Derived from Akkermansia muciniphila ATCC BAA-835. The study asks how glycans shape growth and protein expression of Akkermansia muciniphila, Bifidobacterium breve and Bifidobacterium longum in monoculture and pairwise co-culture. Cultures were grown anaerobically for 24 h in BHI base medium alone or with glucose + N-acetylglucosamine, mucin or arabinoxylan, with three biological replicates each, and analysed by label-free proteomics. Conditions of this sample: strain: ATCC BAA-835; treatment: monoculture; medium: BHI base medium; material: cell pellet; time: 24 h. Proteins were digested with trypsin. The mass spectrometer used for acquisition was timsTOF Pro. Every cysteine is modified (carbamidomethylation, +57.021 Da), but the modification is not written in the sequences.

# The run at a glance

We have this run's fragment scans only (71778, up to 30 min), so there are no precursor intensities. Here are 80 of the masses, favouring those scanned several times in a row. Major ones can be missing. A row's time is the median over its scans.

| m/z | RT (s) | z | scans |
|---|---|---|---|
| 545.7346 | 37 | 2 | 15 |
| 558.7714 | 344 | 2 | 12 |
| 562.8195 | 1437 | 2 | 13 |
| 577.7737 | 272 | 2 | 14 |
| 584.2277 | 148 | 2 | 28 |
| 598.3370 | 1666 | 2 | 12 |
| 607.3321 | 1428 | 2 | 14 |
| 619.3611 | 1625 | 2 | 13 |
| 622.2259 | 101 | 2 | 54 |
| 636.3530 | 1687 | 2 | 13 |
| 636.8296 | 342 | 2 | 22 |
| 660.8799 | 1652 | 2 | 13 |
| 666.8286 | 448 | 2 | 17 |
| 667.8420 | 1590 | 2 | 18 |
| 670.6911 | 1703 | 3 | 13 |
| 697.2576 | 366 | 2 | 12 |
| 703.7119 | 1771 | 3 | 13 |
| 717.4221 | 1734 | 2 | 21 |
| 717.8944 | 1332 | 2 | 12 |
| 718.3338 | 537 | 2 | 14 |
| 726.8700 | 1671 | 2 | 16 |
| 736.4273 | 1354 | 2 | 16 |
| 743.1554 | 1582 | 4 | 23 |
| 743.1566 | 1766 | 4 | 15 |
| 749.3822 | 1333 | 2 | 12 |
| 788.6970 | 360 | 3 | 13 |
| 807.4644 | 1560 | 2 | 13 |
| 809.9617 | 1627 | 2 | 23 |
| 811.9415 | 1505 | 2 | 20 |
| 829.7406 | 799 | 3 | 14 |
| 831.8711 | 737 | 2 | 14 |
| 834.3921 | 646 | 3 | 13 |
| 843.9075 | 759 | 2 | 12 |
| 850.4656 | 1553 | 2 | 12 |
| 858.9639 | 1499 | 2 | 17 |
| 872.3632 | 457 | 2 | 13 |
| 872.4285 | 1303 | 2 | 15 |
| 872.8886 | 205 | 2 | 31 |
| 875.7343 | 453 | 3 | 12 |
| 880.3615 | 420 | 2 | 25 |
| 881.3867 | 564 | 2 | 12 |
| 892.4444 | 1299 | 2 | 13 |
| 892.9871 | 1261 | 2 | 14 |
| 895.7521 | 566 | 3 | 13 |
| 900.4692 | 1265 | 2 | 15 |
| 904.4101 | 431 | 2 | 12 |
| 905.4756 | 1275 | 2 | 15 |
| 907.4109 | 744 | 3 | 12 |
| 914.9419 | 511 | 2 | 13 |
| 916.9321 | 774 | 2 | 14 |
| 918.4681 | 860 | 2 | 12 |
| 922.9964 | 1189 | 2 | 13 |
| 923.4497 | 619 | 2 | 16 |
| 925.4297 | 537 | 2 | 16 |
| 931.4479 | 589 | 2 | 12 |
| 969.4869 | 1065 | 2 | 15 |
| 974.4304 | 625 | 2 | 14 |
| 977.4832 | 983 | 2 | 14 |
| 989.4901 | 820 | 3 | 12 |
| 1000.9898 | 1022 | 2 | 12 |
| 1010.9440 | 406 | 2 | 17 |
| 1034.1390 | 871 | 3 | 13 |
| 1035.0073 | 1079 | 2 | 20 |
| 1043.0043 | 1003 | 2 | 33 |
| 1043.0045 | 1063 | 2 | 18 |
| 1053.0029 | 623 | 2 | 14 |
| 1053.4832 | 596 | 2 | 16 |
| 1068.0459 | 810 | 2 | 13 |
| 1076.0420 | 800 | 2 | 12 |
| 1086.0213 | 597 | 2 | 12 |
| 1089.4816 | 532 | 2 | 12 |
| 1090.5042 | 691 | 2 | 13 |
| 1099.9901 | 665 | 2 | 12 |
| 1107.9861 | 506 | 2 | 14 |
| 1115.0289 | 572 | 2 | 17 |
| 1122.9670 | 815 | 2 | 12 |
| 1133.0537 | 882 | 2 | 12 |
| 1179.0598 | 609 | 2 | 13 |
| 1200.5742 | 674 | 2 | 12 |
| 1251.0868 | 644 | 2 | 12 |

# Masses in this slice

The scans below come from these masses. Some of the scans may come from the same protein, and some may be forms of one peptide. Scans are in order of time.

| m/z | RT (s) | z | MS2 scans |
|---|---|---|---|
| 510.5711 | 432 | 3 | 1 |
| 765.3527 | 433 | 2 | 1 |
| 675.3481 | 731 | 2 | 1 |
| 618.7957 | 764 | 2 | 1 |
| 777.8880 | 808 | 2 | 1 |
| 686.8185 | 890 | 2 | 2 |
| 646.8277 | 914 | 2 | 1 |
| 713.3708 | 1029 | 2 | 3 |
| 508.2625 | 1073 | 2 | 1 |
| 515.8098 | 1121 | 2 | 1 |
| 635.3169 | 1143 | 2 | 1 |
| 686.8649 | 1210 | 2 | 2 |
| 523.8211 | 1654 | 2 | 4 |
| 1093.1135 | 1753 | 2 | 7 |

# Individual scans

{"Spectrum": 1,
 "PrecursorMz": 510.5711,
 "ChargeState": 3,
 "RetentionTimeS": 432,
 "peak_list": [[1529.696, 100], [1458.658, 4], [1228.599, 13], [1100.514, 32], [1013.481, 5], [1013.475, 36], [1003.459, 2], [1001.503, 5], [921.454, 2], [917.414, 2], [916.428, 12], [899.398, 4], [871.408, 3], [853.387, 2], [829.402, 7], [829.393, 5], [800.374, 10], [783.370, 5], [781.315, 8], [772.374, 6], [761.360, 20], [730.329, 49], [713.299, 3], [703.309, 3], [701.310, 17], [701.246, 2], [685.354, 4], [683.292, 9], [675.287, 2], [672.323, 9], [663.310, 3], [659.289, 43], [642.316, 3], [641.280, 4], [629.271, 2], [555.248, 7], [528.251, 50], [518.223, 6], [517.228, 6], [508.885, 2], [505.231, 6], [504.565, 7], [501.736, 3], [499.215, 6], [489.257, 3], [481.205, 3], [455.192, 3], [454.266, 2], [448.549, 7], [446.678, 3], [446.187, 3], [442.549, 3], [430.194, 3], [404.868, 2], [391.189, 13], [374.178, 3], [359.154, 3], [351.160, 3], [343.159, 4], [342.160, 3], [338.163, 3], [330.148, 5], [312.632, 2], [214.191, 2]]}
Best hit: ADDKSPSVAMHSER, very high
Source protein: Permease YjgP/YjgQ family protein (Amuc_0318, B2UMV4)
Marked peaks: 330.148 = y5++; 342.160 = b7-H2O++; 351.160 = b7++; 359.154 = int. DDK; 391.189 = y3; 430.194 = b4; 446.187 = int. DDKS; 448.549 = y12+++; 499.215 = b5-H2O; 501.736 = b10++; 504.565 = precursor-H2O+++; 517.228 = b5; 528.251 = y4; 641.280 = y5-H2O; 659.289 = y5; 663.310 = y12-H2O++; 672.323 = y12++; 683.292 = b7-H2O; 701.310 = b7; 713.299 = y6-NH3; 730.329 = y6; 800.374 = b8; 829.402 = y7; 871.408 = b9; 899.398 = y8-NH3; 916.428 = y8; 1013.481 = y9; 1100.514 = y10; 1228.599 = y11; 1458.658 = y13; 1529.696 = precursor

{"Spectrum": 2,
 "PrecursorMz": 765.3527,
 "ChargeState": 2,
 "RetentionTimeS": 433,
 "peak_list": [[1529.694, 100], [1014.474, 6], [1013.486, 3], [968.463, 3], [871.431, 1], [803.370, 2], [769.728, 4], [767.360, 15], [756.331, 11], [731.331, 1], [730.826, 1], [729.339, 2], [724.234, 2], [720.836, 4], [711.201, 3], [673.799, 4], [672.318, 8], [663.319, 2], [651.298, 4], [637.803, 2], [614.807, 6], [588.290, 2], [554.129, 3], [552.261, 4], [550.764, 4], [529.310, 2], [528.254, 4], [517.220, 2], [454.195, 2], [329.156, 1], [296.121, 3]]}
Same neutral mass as scan 1, in a different charge state and at about the same time. Recurring here: scan 1's b5, y4, y9 and y12++.
Best hit: ADDKSPSVAMHSER, high
Source protein: Permease YjgP/YjgQ family protein (Amuc_0318, B2UMV4)
Marked peaks: 517.220 = b5; 528.254 = y4; 550.764 = y10++; 614.807 = y11++; 663.319 = y12-H2O++; 672.318 = y12++; 720.836 = y13-H2O++; 871.431 = b9; 1013.486 = y9

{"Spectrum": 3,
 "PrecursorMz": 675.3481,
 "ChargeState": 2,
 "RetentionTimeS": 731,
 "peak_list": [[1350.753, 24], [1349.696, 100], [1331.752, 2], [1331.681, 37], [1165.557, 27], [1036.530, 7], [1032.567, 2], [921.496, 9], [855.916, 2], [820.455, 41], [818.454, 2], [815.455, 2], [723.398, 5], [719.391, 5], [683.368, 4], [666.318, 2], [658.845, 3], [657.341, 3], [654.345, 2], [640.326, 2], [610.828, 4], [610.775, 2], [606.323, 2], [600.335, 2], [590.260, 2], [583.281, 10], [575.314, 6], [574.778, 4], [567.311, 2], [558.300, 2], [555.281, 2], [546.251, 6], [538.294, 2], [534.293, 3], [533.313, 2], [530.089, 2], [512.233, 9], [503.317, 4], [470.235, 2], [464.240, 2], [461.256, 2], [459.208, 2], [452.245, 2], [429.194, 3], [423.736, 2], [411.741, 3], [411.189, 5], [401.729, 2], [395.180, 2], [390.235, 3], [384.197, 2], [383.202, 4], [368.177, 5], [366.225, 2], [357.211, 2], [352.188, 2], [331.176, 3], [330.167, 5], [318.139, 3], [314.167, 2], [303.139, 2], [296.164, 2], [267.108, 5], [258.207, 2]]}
Best hit: EALDTPGYLDKK, very high
Source protein: Permease YjgP/YjgQ family protein (Amuc_0318, B2UMV4)
Marked peaks: 296.164 = b3-H2O; 314.167 = b3; 330.167 = int. LDT; 357.211 = int. LDK; 390.235 = y3; 401.729 = y7-H2O++; 411.189 = b4-H2O; 429.194 = b4; 452.245 = y8-H2O++; 461.256 = y8++; 503.317 = y4; 512.233 = b5-H2O; 546.251 = int. PGYLD; 575.314 = y10++; 610.828 = y11++; 666.318 = b7-H2O; 723.398 = y6; 820.455 = y7; 921.496 = y8; 1036.530 = y9; 1349.696 = precursor

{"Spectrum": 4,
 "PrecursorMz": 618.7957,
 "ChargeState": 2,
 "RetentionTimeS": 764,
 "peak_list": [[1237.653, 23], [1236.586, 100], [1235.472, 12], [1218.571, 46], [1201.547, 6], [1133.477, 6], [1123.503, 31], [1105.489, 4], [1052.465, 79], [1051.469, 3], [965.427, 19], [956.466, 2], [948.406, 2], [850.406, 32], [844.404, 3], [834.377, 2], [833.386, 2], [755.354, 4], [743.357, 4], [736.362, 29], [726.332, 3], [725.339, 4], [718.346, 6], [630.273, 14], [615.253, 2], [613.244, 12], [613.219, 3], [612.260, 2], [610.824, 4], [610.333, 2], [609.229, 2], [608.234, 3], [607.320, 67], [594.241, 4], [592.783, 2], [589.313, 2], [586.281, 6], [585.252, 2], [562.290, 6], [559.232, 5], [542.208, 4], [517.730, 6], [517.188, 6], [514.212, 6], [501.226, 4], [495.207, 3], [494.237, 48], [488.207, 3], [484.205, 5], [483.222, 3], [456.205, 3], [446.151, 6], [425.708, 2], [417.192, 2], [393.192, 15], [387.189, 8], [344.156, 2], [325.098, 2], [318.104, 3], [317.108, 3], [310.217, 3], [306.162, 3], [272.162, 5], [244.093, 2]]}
Best hit: LASDNELTSMR, very high
Source protein: Permease YjgP/YjgQ family protein (Amuc_0318, B2UMV4)
Marked peaks: 244.093 = int. NE; 272.162 = b3; 306.162 = y2; 317.108 = int. SDN; 387.189 = b4; 393.192 = y3; 417.192 = y7-NH3++; 425.708 = y7++; 446.151 = int. SDNE; 483.222 = y8++; 484.205 = b5-NH3; 494.237 = y4; 501.226 = b5; 517.730 = y9-H2O++; 589.313 = y5-H2O; 607.320 = y5; 612.260 = b6-H2O; 613.244 = b6-NH3; 630.273 = b6; 718.346 = y6-H2O; 725.339 = b7-H2O; 726.332 = b7-NH3; 736.362 = y6; 743.357 = b7; 833.386 = y7-NH3; 844.404 = b8; 850.406 = y7; 948.406 = y8-NH3; 965.427 = y8; 1052.465 = y9; 1105.489 = y10-H2O; 1123.503 = y10; 1236.586 = precursor

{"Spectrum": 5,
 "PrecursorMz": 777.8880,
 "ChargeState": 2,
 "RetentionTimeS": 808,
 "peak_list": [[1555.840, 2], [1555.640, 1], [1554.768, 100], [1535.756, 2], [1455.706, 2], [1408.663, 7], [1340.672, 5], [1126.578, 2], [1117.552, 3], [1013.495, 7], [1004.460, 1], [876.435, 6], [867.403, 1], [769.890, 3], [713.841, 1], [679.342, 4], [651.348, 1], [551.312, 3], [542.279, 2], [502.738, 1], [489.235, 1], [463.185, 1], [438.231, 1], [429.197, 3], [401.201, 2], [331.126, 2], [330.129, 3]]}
Best hit: VDDVIHGMHIYQK, very high
Source protein: Permease YjgP/YjgQ family protein (Amuc_0318, B2UMV4)
Marked peaks: 330.129 = b3; 401.201 = a4; 429.197 = b4; 438.231 = y3; 463.185 = int. HGMH; 502.738 = b9++; 542.279 = b5; 551.312 = y4; 651.348 = a6; 679.342 = b6; 867.403 = b8; 876.435 = y7; 1004.460 = b9; 1013.495 = y8; 1117.552 = b10; 1126.578 = y9; 1340.672 = y11; 1408.663 = b12; 1455.706 = y12; 1554.768 = precursor

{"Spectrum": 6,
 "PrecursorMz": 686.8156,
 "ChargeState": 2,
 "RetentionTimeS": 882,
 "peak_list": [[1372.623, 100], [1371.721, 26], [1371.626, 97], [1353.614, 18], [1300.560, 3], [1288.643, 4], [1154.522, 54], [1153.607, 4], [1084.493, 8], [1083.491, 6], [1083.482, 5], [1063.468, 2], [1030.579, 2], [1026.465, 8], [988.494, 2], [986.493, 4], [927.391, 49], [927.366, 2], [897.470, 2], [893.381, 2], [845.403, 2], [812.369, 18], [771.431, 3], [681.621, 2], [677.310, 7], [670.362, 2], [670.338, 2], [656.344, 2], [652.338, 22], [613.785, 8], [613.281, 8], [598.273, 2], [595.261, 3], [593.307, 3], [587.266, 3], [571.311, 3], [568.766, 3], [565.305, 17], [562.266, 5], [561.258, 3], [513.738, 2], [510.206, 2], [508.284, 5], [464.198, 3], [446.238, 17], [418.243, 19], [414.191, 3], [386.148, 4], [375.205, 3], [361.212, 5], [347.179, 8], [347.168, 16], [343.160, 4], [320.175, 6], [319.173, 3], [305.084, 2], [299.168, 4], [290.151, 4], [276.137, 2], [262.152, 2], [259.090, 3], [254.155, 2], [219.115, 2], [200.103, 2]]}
Best hit: FAAGVDCSGFVSR, very high
Source protein: NlpC/P60 domain-containing protein (Amuc_2135, B2UPR6)
Marked peaks: 200.103 = int. AAG; 219.115 = b2; 262.152 = y2; 290.151 = b3; 299.168 = int. AAGV; 319.173 = a4; 343.160 = int. AGVD; 347.168 = b4; 361.212 = y3; 418.243 = a5; 446.238 = b5; 464.198 = y8++; 508.284 = y4; 513.738 = y9++; 561.258 = b6; 565.305 = y5; 568.766 = y11-H2O++; 613.281 = y12++; 613.785 = y12++ iso1; 652.338 = y6; 812.369 = y7; 927.391 = y8; 1026.465 = y9; 1083.491 = y10; 1084.493 = y10 iso1; 1154.522 = y11; 1372.623 = precursor

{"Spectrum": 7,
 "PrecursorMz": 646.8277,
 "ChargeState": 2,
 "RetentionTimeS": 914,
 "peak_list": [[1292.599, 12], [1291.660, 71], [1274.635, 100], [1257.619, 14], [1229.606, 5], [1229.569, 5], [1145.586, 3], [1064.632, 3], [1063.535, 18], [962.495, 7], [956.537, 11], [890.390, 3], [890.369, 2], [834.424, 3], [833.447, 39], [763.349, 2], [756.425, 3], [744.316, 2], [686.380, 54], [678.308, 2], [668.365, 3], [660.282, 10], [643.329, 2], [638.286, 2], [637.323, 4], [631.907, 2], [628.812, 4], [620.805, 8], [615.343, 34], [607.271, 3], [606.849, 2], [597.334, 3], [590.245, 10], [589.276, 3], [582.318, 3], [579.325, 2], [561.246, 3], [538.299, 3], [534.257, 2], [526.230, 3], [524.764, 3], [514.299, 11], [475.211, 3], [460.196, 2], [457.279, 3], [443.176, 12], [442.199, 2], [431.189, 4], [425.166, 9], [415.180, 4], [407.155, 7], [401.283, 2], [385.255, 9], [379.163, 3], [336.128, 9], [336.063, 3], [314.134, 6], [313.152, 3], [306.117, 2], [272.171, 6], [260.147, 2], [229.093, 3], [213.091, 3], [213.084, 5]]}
Best hit: QTTEFATELPR, very high
Source protein: Permease YjgP/YjgQ family protein (Amuc_0318, B2UMV4)
Marked peaks: 213.084 = b2-NH3; 272.171 = y2; 313.152 = b3-H2O; 314.134 = b3-NH3; 385.255 = y3; 443.176 = b4-NH3; 460.196 = b4; 514.299 = y4; 590.245 = b5-NH3; 597.334 = y5-H2O; 607.271 = b5; 615.343 = y5; 668.365 = y6-H2O; 678.308 = b6; 686.380 = y6; 833.447 = y7; 890.390 = b8-H2O; 962.495 = y8; 1063.535 = y9

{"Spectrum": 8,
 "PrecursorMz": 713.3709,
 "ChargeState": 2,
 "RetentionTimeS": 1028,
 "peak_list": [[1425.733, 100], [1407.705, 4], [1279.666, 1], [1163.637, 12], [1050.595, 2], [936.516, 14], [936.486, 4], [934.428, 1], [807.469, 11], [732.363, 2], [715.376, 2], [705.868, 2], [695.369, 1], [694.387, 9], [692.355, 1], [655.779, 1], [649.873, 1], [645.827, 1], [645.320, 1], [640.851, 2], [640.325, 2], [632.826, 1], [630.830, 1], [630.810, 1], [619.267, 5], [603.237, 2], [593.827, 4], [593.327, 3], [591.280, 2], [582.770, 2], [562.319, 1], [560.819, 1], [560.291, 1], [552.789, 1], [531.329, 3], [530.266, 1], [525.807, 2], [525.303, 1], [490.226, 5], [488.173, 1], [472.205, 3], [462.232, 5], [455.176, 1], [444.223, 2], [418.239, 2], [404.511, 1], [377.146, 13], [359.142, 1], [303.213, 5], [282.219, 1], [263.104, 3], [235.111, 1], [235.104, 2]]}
Best hit: FDNLEIYIDKR, very high
Source protein: Permease YjgP/YjgQ family protein (Amuc_0318, B2UMV4)
Marked peaks: 235.111 = a2; 263.104 = b2; 303.213 = y2; 377.146 = b3; 418.239 = y3; 462.232 = a4; 472.205 = int. DNLE; 490.226 = b4; 525.303 = y8++; 525.807 = y8++ iso1; 531.329 = y4; 591.280 = a5; 619.267 = b5; 630.830 = y10-H2O++; 694.387 = y5; 732.363 = b6; 807.469 = y6; 936.516 = y7; 1163.637 = y9; 1425.733 = precursor

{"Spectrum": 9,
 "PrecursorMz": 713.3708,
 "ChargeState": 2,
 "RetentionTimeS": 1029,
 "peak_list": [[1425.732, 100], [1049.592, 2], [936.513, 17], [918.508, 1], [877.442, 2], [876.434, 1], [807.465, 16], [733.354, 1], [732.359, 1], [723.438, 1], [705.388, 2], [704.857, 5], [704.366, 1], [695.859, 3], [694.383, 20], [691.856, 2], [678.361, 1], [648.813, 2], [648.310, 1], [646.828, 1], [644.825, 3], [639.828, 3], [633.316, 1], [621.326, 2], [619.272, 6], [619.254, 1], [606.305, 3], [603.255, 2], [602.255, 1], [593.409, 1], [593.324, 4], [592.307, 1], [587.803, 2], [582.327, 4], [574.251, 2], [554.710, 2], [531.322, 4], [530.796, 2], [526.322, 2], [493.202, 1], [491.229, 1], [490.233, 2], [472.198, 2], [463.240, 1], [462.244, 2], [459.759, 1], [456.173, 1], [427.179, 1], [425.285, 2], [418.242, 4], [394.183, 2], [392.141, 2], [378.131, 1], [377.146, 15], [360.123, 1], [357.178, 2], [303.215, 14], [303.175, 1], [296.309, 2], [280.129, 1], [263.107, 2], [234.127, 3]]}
The same precursor as scan 8 and at about the same time. Recurring here: that scan's b5, b6, y2, y3, y4, y5, y6 and y7.
Best hit: FDNLEIYIDKR, very high
Source protein: Permease YjgP/YjgQ family protein (Amuc_0318, B2UMV4)
Marked peaks: 263.107 = b2; 303.215 = y2; 357.178 = int. NLE; 360.123 = b3-NH3; 377.146 = b3; 418.242 = y3; 459.759 = y7-H2O++; 490.233 = b4; 531.322 = y4; 582.327 = y9++; 602.255 = b5-NH3; 619.272 = b5; 639.828 = y10++; 694.383 = y5; 704.366 = precursor-H2O++; 704.857 = precursor-NH3++; 732.359 = b6; 807.465 = y6; 918.508 = y7-H2O; 936.513 = y7; 1049.592 = y8; 1425.732 = precursor

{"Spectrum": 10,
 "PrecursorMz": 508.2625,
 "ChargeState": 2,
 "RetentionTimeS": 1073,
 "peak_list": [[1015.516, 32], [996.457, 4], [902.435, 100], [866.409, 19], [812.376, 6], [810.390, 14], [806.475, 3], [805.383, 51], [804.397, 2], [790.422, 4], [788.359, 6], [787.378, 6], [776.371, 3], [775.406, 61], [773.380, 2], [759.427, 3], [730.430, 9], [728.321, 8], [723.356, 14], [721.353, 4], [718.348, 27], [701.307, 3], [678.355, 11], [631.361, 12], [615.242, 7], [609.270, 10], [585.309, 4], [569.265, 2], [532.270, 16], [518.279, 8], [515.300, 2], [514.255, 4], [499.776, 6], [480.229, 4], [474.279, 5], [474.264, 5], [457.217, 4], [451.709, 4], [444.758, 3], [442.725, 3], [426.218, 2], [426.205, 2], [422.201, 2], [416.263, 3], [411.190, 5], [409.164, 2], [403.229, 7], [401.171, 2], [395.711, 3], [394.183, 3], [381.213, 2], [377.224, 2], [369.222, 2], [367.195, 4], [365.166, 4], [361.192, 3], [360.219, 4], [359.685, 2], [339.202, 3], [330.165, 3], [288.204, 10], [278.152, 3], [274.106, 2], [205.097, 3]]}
Best hit: LPSWEDLR, very high
Source protein: NlpC/P60 domain-containing protein (Amuc_2135, B2UPR6)
Marked peaks: 288.204 = y2; 359.685 = y5++; 394.183 = y6-H2O++; 403.229 = y3; 442.725 = y7-H2O++; 514.255 = y4-H2O; 532.270 = y4; 615.242 = int. PSWED; 718.348 = y5; 728.321 = b6; 787.378 = y6-H2O; 788.359 = y6-NH3; 805.383 = y6; 902.435 = y7; 1015.516 = precursor
Further peaks fit a co-eluting peptide: QLPGFLEGR, 2+, precursor 508.78. Ions: 339.202 = b3; 474.264 = y4; 678.355 = y6; 775.406 = y7

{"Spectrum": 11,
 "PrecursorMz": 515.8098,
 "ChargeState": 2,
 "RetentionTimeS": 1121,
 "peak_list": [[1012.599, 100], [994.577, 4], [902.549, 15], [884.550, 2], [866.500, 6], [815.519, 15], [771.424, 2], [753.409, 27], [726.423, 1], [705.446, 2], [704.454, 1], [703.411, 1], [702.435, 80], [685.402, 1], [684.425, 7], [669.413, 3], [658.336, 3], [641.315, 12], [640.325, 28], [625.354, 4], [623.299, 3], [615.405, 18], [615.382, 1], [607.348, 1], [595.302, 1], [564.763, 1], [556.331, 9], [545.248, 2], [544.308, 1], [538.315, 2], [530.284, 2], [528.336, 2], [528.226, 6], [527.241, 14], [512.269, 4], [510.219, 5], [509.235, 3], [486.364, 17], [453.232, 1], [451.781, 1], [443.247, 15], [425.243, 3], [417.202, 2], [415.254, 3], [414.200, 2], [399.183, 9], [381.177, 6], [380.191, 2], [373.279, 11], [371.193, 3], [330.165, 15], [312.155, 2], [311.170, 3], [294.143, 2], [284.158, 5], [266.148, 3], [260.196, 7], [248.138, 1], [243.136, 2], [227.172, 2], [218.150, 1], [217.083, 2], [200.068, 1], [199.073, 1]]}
Best hit: QSISELLIK, very high
Source protein: Permease YjgP/YjgQ family protein (Amuc_0318, B2UMV4)
Marked peaks: 199.073 = b2-NH3; 227.172 = int. LL; 260.196 = y2; 311.170 = b3-H2O; 312.155 = b3-NH3; 330.165 = int. ISE; 373.279 = y3; 399.183 = b4-NH3; 443.247 = int. ISEL; 451.781 = y8++; 486.364 = y4; 527.241 = b5-H2O; 528.226 = b5-NH3; 545.248 = b5; 615.405 = y5; 640.325 = b6-H2O; 641.315 = b6-NH3; 658.336 = b6; 684.425 = y6-H2O; 685.402 = y6-NH3; 702.435 = y6; 753.409 = b7-H2O; 771.424 = b7; 815.519 = y7; 866.500 = b8-H2O; 884.550 = y8-H2O; 902.549 = y8

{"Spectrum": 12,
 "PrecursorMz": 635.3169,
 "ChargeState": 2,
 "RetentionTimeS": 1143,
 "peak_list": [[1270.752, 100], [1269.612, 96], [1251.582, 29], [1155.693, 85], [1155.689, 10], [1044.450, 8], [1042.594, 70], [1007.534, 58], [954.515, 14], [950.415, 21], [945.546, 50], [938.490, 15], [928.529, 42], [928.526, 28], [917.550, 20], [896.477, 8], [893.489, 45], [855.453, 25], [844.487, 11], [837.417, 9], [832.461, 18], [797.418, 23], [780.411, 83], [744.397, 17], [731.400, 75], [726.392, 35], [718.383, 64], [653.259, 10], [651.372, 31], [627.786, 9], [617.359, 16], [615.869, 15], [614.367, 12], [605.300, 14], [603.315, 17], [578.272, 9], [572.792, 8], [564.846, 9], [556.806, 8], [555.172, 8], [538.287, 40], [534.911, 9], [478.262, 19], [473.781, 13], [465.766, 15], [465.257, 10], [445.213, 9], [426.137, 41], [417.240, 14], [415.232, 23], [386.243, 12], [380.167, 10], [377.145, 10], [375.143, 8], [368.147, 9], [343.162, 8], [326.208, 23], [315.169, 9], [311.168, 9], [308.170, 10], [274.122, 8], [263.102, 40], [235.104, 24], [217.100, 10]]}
Against scan 9, this peptide measures about 156.11 Da lighter. The peaks in common include scan 9's b2 and b3. Shifted by that mass: scan 9's y5 to 538.287 (y4 here), y6 to 651.372 (y5 here), y7 to 780.411 (y6 here), y8 to 893.489 (y7 here).
Best hit: FDNLEIYIDK, very high
Source protein: Permease YjgP/YjgQ family protein (Amuc_0318, B2UMV4)
Marked peaks: 235.104 = a2; 263.102 = b2; 343.162 = int. DNL; 377.145 = b3; 538.287 = y4; 651.372 = y5; 780.411 = y6; 893.489 = y7; 1007.534 = y8

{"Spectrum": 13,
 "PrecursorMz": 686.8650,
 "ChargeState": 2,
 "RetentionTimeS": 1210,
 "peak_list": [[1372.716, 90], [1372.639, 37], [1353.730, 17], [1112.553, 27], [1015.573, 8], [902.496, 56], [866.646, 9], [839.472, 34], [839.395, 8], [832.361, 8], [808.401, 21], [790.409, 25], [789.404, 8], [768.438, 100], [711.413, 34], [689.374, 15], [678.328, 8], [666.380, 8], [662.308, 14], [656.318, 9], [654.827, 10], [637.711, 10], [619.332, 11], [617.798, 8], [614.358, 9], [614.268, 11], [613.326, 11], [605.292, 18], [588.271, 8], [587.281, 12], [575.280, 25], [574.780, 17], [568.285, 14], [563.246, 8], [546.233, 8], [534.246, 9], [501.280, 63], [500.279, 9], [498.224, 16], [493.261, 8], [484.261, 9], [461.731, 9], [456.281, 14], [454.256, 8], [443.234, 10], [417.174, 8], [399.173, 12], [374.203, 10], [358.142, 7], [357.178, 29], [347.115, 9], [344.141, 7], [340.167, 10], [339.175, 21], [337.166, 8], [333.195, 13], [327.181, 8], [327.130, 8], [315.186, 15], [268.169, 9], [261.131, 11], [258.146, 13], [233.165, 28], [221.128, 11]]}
Best hit: FLGSEAGPLPAWK, very high
Source protein: NlpC/P60 domain-containing protein (Amuc_2135, B2UPR6)
Marked peaks: 233.165 = a2; 333.195 = y2; 484.261 = y4-NH3; 501.280 = y4; 534.246 = b5; 587.281 = b6-H2O; 605.292 = b6; 613.326 = y12++; 614.358 = y5; 662.308 = b7; 711.413 = y6; 768.438 = y7; 839.472 = y8; 1112.553 = y11; 1372.716 = precursor

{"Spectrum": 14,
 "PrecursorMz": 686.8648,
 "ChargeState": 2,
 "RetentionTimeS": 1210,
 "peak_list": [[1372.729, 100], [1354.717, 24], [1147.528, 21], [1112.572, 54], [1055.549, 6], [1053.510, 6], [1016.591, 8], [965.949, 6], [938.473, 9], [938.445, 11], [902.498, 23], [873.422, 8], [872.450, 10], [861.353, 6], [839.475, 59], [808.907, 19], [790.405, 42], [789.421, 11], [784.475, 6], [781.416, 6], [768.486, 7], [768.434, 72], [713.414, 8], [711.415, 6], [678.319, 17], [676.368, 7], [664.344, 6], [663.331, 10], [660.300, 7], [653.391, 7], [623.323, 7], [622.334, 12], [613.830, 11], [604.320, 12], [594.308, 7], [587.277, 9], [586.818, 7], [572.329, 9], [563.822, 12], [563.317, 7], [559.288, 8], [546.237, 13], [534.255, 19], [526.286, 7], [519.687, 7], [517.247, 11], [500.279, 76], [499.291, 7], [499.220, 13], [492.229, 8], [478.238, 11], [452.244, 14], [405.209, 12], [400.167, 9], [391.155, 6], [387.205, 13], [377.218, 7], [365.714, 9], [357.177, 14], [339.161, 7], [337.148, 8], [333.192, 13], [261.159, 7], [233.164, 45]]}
Same precursor as scan 13 and at about the same time. Shared peaks include that scan's b5, y2, y6, y7, y8 and y11.
Best hit: FLGSEAGPLPAWK, very high
Source protein: NlpC/P60 domain-containing protein (Amuc_2135, B2UPR6)
Marked peaks: 233.164 = a2; 261.159 = b2; 333.192 = y2; 377.218 = a4; 387.205 = b4-H2O; 405.209 = b4; 534.255 = b5; 587.277 = b6-H2O; 604.320 = y12-H2O++; 711.415 = y6; 768.434 = y7; 839.475 = y8; 872.450 = b9; 1055.549 = y10; 1112.572 = y11; 1372.729 = precursor

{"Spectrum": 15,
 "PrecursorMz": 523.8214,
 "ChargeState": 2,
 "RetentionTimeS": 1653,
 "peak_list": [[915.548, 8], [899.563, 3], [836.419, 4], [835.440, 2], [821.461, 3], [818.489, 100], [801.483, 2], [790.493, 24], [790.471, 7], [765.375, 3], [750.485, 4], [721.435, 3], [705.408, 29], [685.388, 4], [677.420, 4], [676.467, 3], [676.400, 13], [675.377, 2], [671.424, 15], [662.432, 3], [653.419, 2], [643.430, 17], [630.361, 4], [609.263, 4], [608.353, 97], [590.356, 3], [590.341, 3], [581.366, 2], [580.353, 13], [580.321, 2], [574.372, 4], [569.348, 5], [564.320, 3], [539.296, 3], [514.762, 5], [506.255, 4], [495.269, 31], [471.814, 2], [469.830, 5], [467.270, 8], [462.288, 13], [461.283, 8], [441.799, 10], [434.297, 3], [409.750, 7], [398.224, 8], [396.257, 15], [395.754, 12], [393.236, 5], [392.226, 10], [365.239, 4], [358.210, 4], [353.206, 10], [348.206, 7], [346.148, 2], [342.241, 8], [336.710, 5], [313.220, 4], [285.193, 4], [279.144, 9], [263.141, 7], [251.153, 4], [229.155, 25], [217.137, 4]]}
Best hit: no confident match

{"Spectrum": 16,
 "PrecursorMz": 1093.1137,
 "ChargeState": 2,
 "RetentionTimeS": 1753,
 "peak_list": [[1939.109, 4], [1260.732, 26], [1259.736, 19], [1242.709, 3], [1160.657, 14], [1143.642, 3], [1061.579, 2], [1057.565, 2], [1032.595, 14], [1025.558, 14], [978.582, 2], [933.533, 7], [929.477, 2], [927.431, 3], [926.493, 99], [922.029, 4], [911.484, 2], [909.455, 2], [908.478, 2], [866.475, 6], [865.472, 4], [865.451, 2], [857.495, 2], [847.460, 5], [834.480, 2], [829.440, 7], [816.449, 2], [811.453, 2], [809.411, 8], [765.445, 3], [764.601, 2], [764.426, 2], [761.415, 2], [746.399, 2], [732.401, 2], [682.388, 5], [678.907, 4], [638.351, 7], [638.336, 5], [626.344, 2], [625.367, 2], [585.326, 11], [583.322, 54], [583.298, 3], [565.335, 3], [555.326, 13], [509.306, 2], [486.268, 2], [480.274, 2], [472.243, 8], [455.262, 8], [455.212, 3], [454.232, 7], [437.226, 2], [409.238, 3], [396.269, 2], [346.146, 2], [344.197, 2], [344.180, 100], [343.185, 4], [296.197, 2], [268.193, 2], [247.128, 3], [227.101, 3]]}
Best hit: RNLVAQGYLRAFAHGEILR selected as M+1, very low / IIPMKEEAIAGITFRTIPGK, very low
More than one peptide fits the precursor and some of the fragments.
Marked peaks for the first candidate: 585.326 = y10++; 682.388 = b6; 1242.709 = b11

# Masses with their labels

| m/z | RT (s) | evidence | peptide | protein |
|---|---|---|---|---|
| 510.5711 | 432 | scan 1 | ADDKSPSVAMHSER | Permease YjgP/YjgQ family protein (B2UMV4) |
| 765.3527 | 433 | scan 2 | ADDKSPSVAMHSER | Permease YjgP/YjgQ family protein (B2UMV4) |
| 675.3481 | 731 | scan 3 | EALDTPGYLDKK | Permease YjgP/YjgQ family protein (B2UMV4) |
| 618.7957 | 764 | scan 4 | LASDNELTSMR | Permease YjgP/YjgQ family protein (B2UMV4) |
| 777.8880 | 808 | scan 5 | VDDVIHGMHIYQK | Permease YjgP/YjgQ family protein (B2UMV4) |
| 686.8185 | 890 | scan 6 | FAAGVDCSGFVSR | NlpC/P60 domain-containing protein (B2UPR6) |
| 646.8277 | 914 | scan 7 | QTTEFATELPR | Permease YjgP/YjgQ family protein (B2UMV4) |
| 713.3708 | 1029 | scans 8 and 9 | FDNLEIYIDKR | Permease YjgP/YjgQ family protein (B2UMV4) |
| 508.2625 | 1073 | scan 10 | LPSWEDLR | NlpC/P60 domain-containing protein (B2UPR6) |
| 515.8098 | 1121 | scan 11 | QSISELLIK | Permease YjgP/YjgQ family protein (B2UMV4) |
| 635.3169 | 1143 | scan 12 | FDNLEIYIDK | Permease YjgP/YjgQ family protein (B2UMV4) |
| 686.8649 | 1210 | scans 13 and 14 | FLGSEAGPLPAWK | NlpC/P60 domain-containing protein (B2UPR6) |
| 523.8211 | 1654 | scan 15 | not assigned | - |
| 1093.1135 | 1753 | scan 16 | RNLVAQGYLRAFAHGEILR selected as M+1 (only a guess) | - |

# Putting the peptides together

- Scans 1, 2, 3, 4, 5, 7, 8, 9, 11 and 12: 8 peptides of Permease YjgP/YjgQ family protein (Amuc_0318, B2UMV4). These scans cover residues 81-91, 128-136, 155-192 and 256-278 of its 363 residues.
- Scans 6, 10, 13 and 14: 3 peptides of NlpC/P60 domain-containing protein (Amuc_2135, B2UPR6). These scans cover residues 140-152, 172-179 and 205-217 of its 243 residues.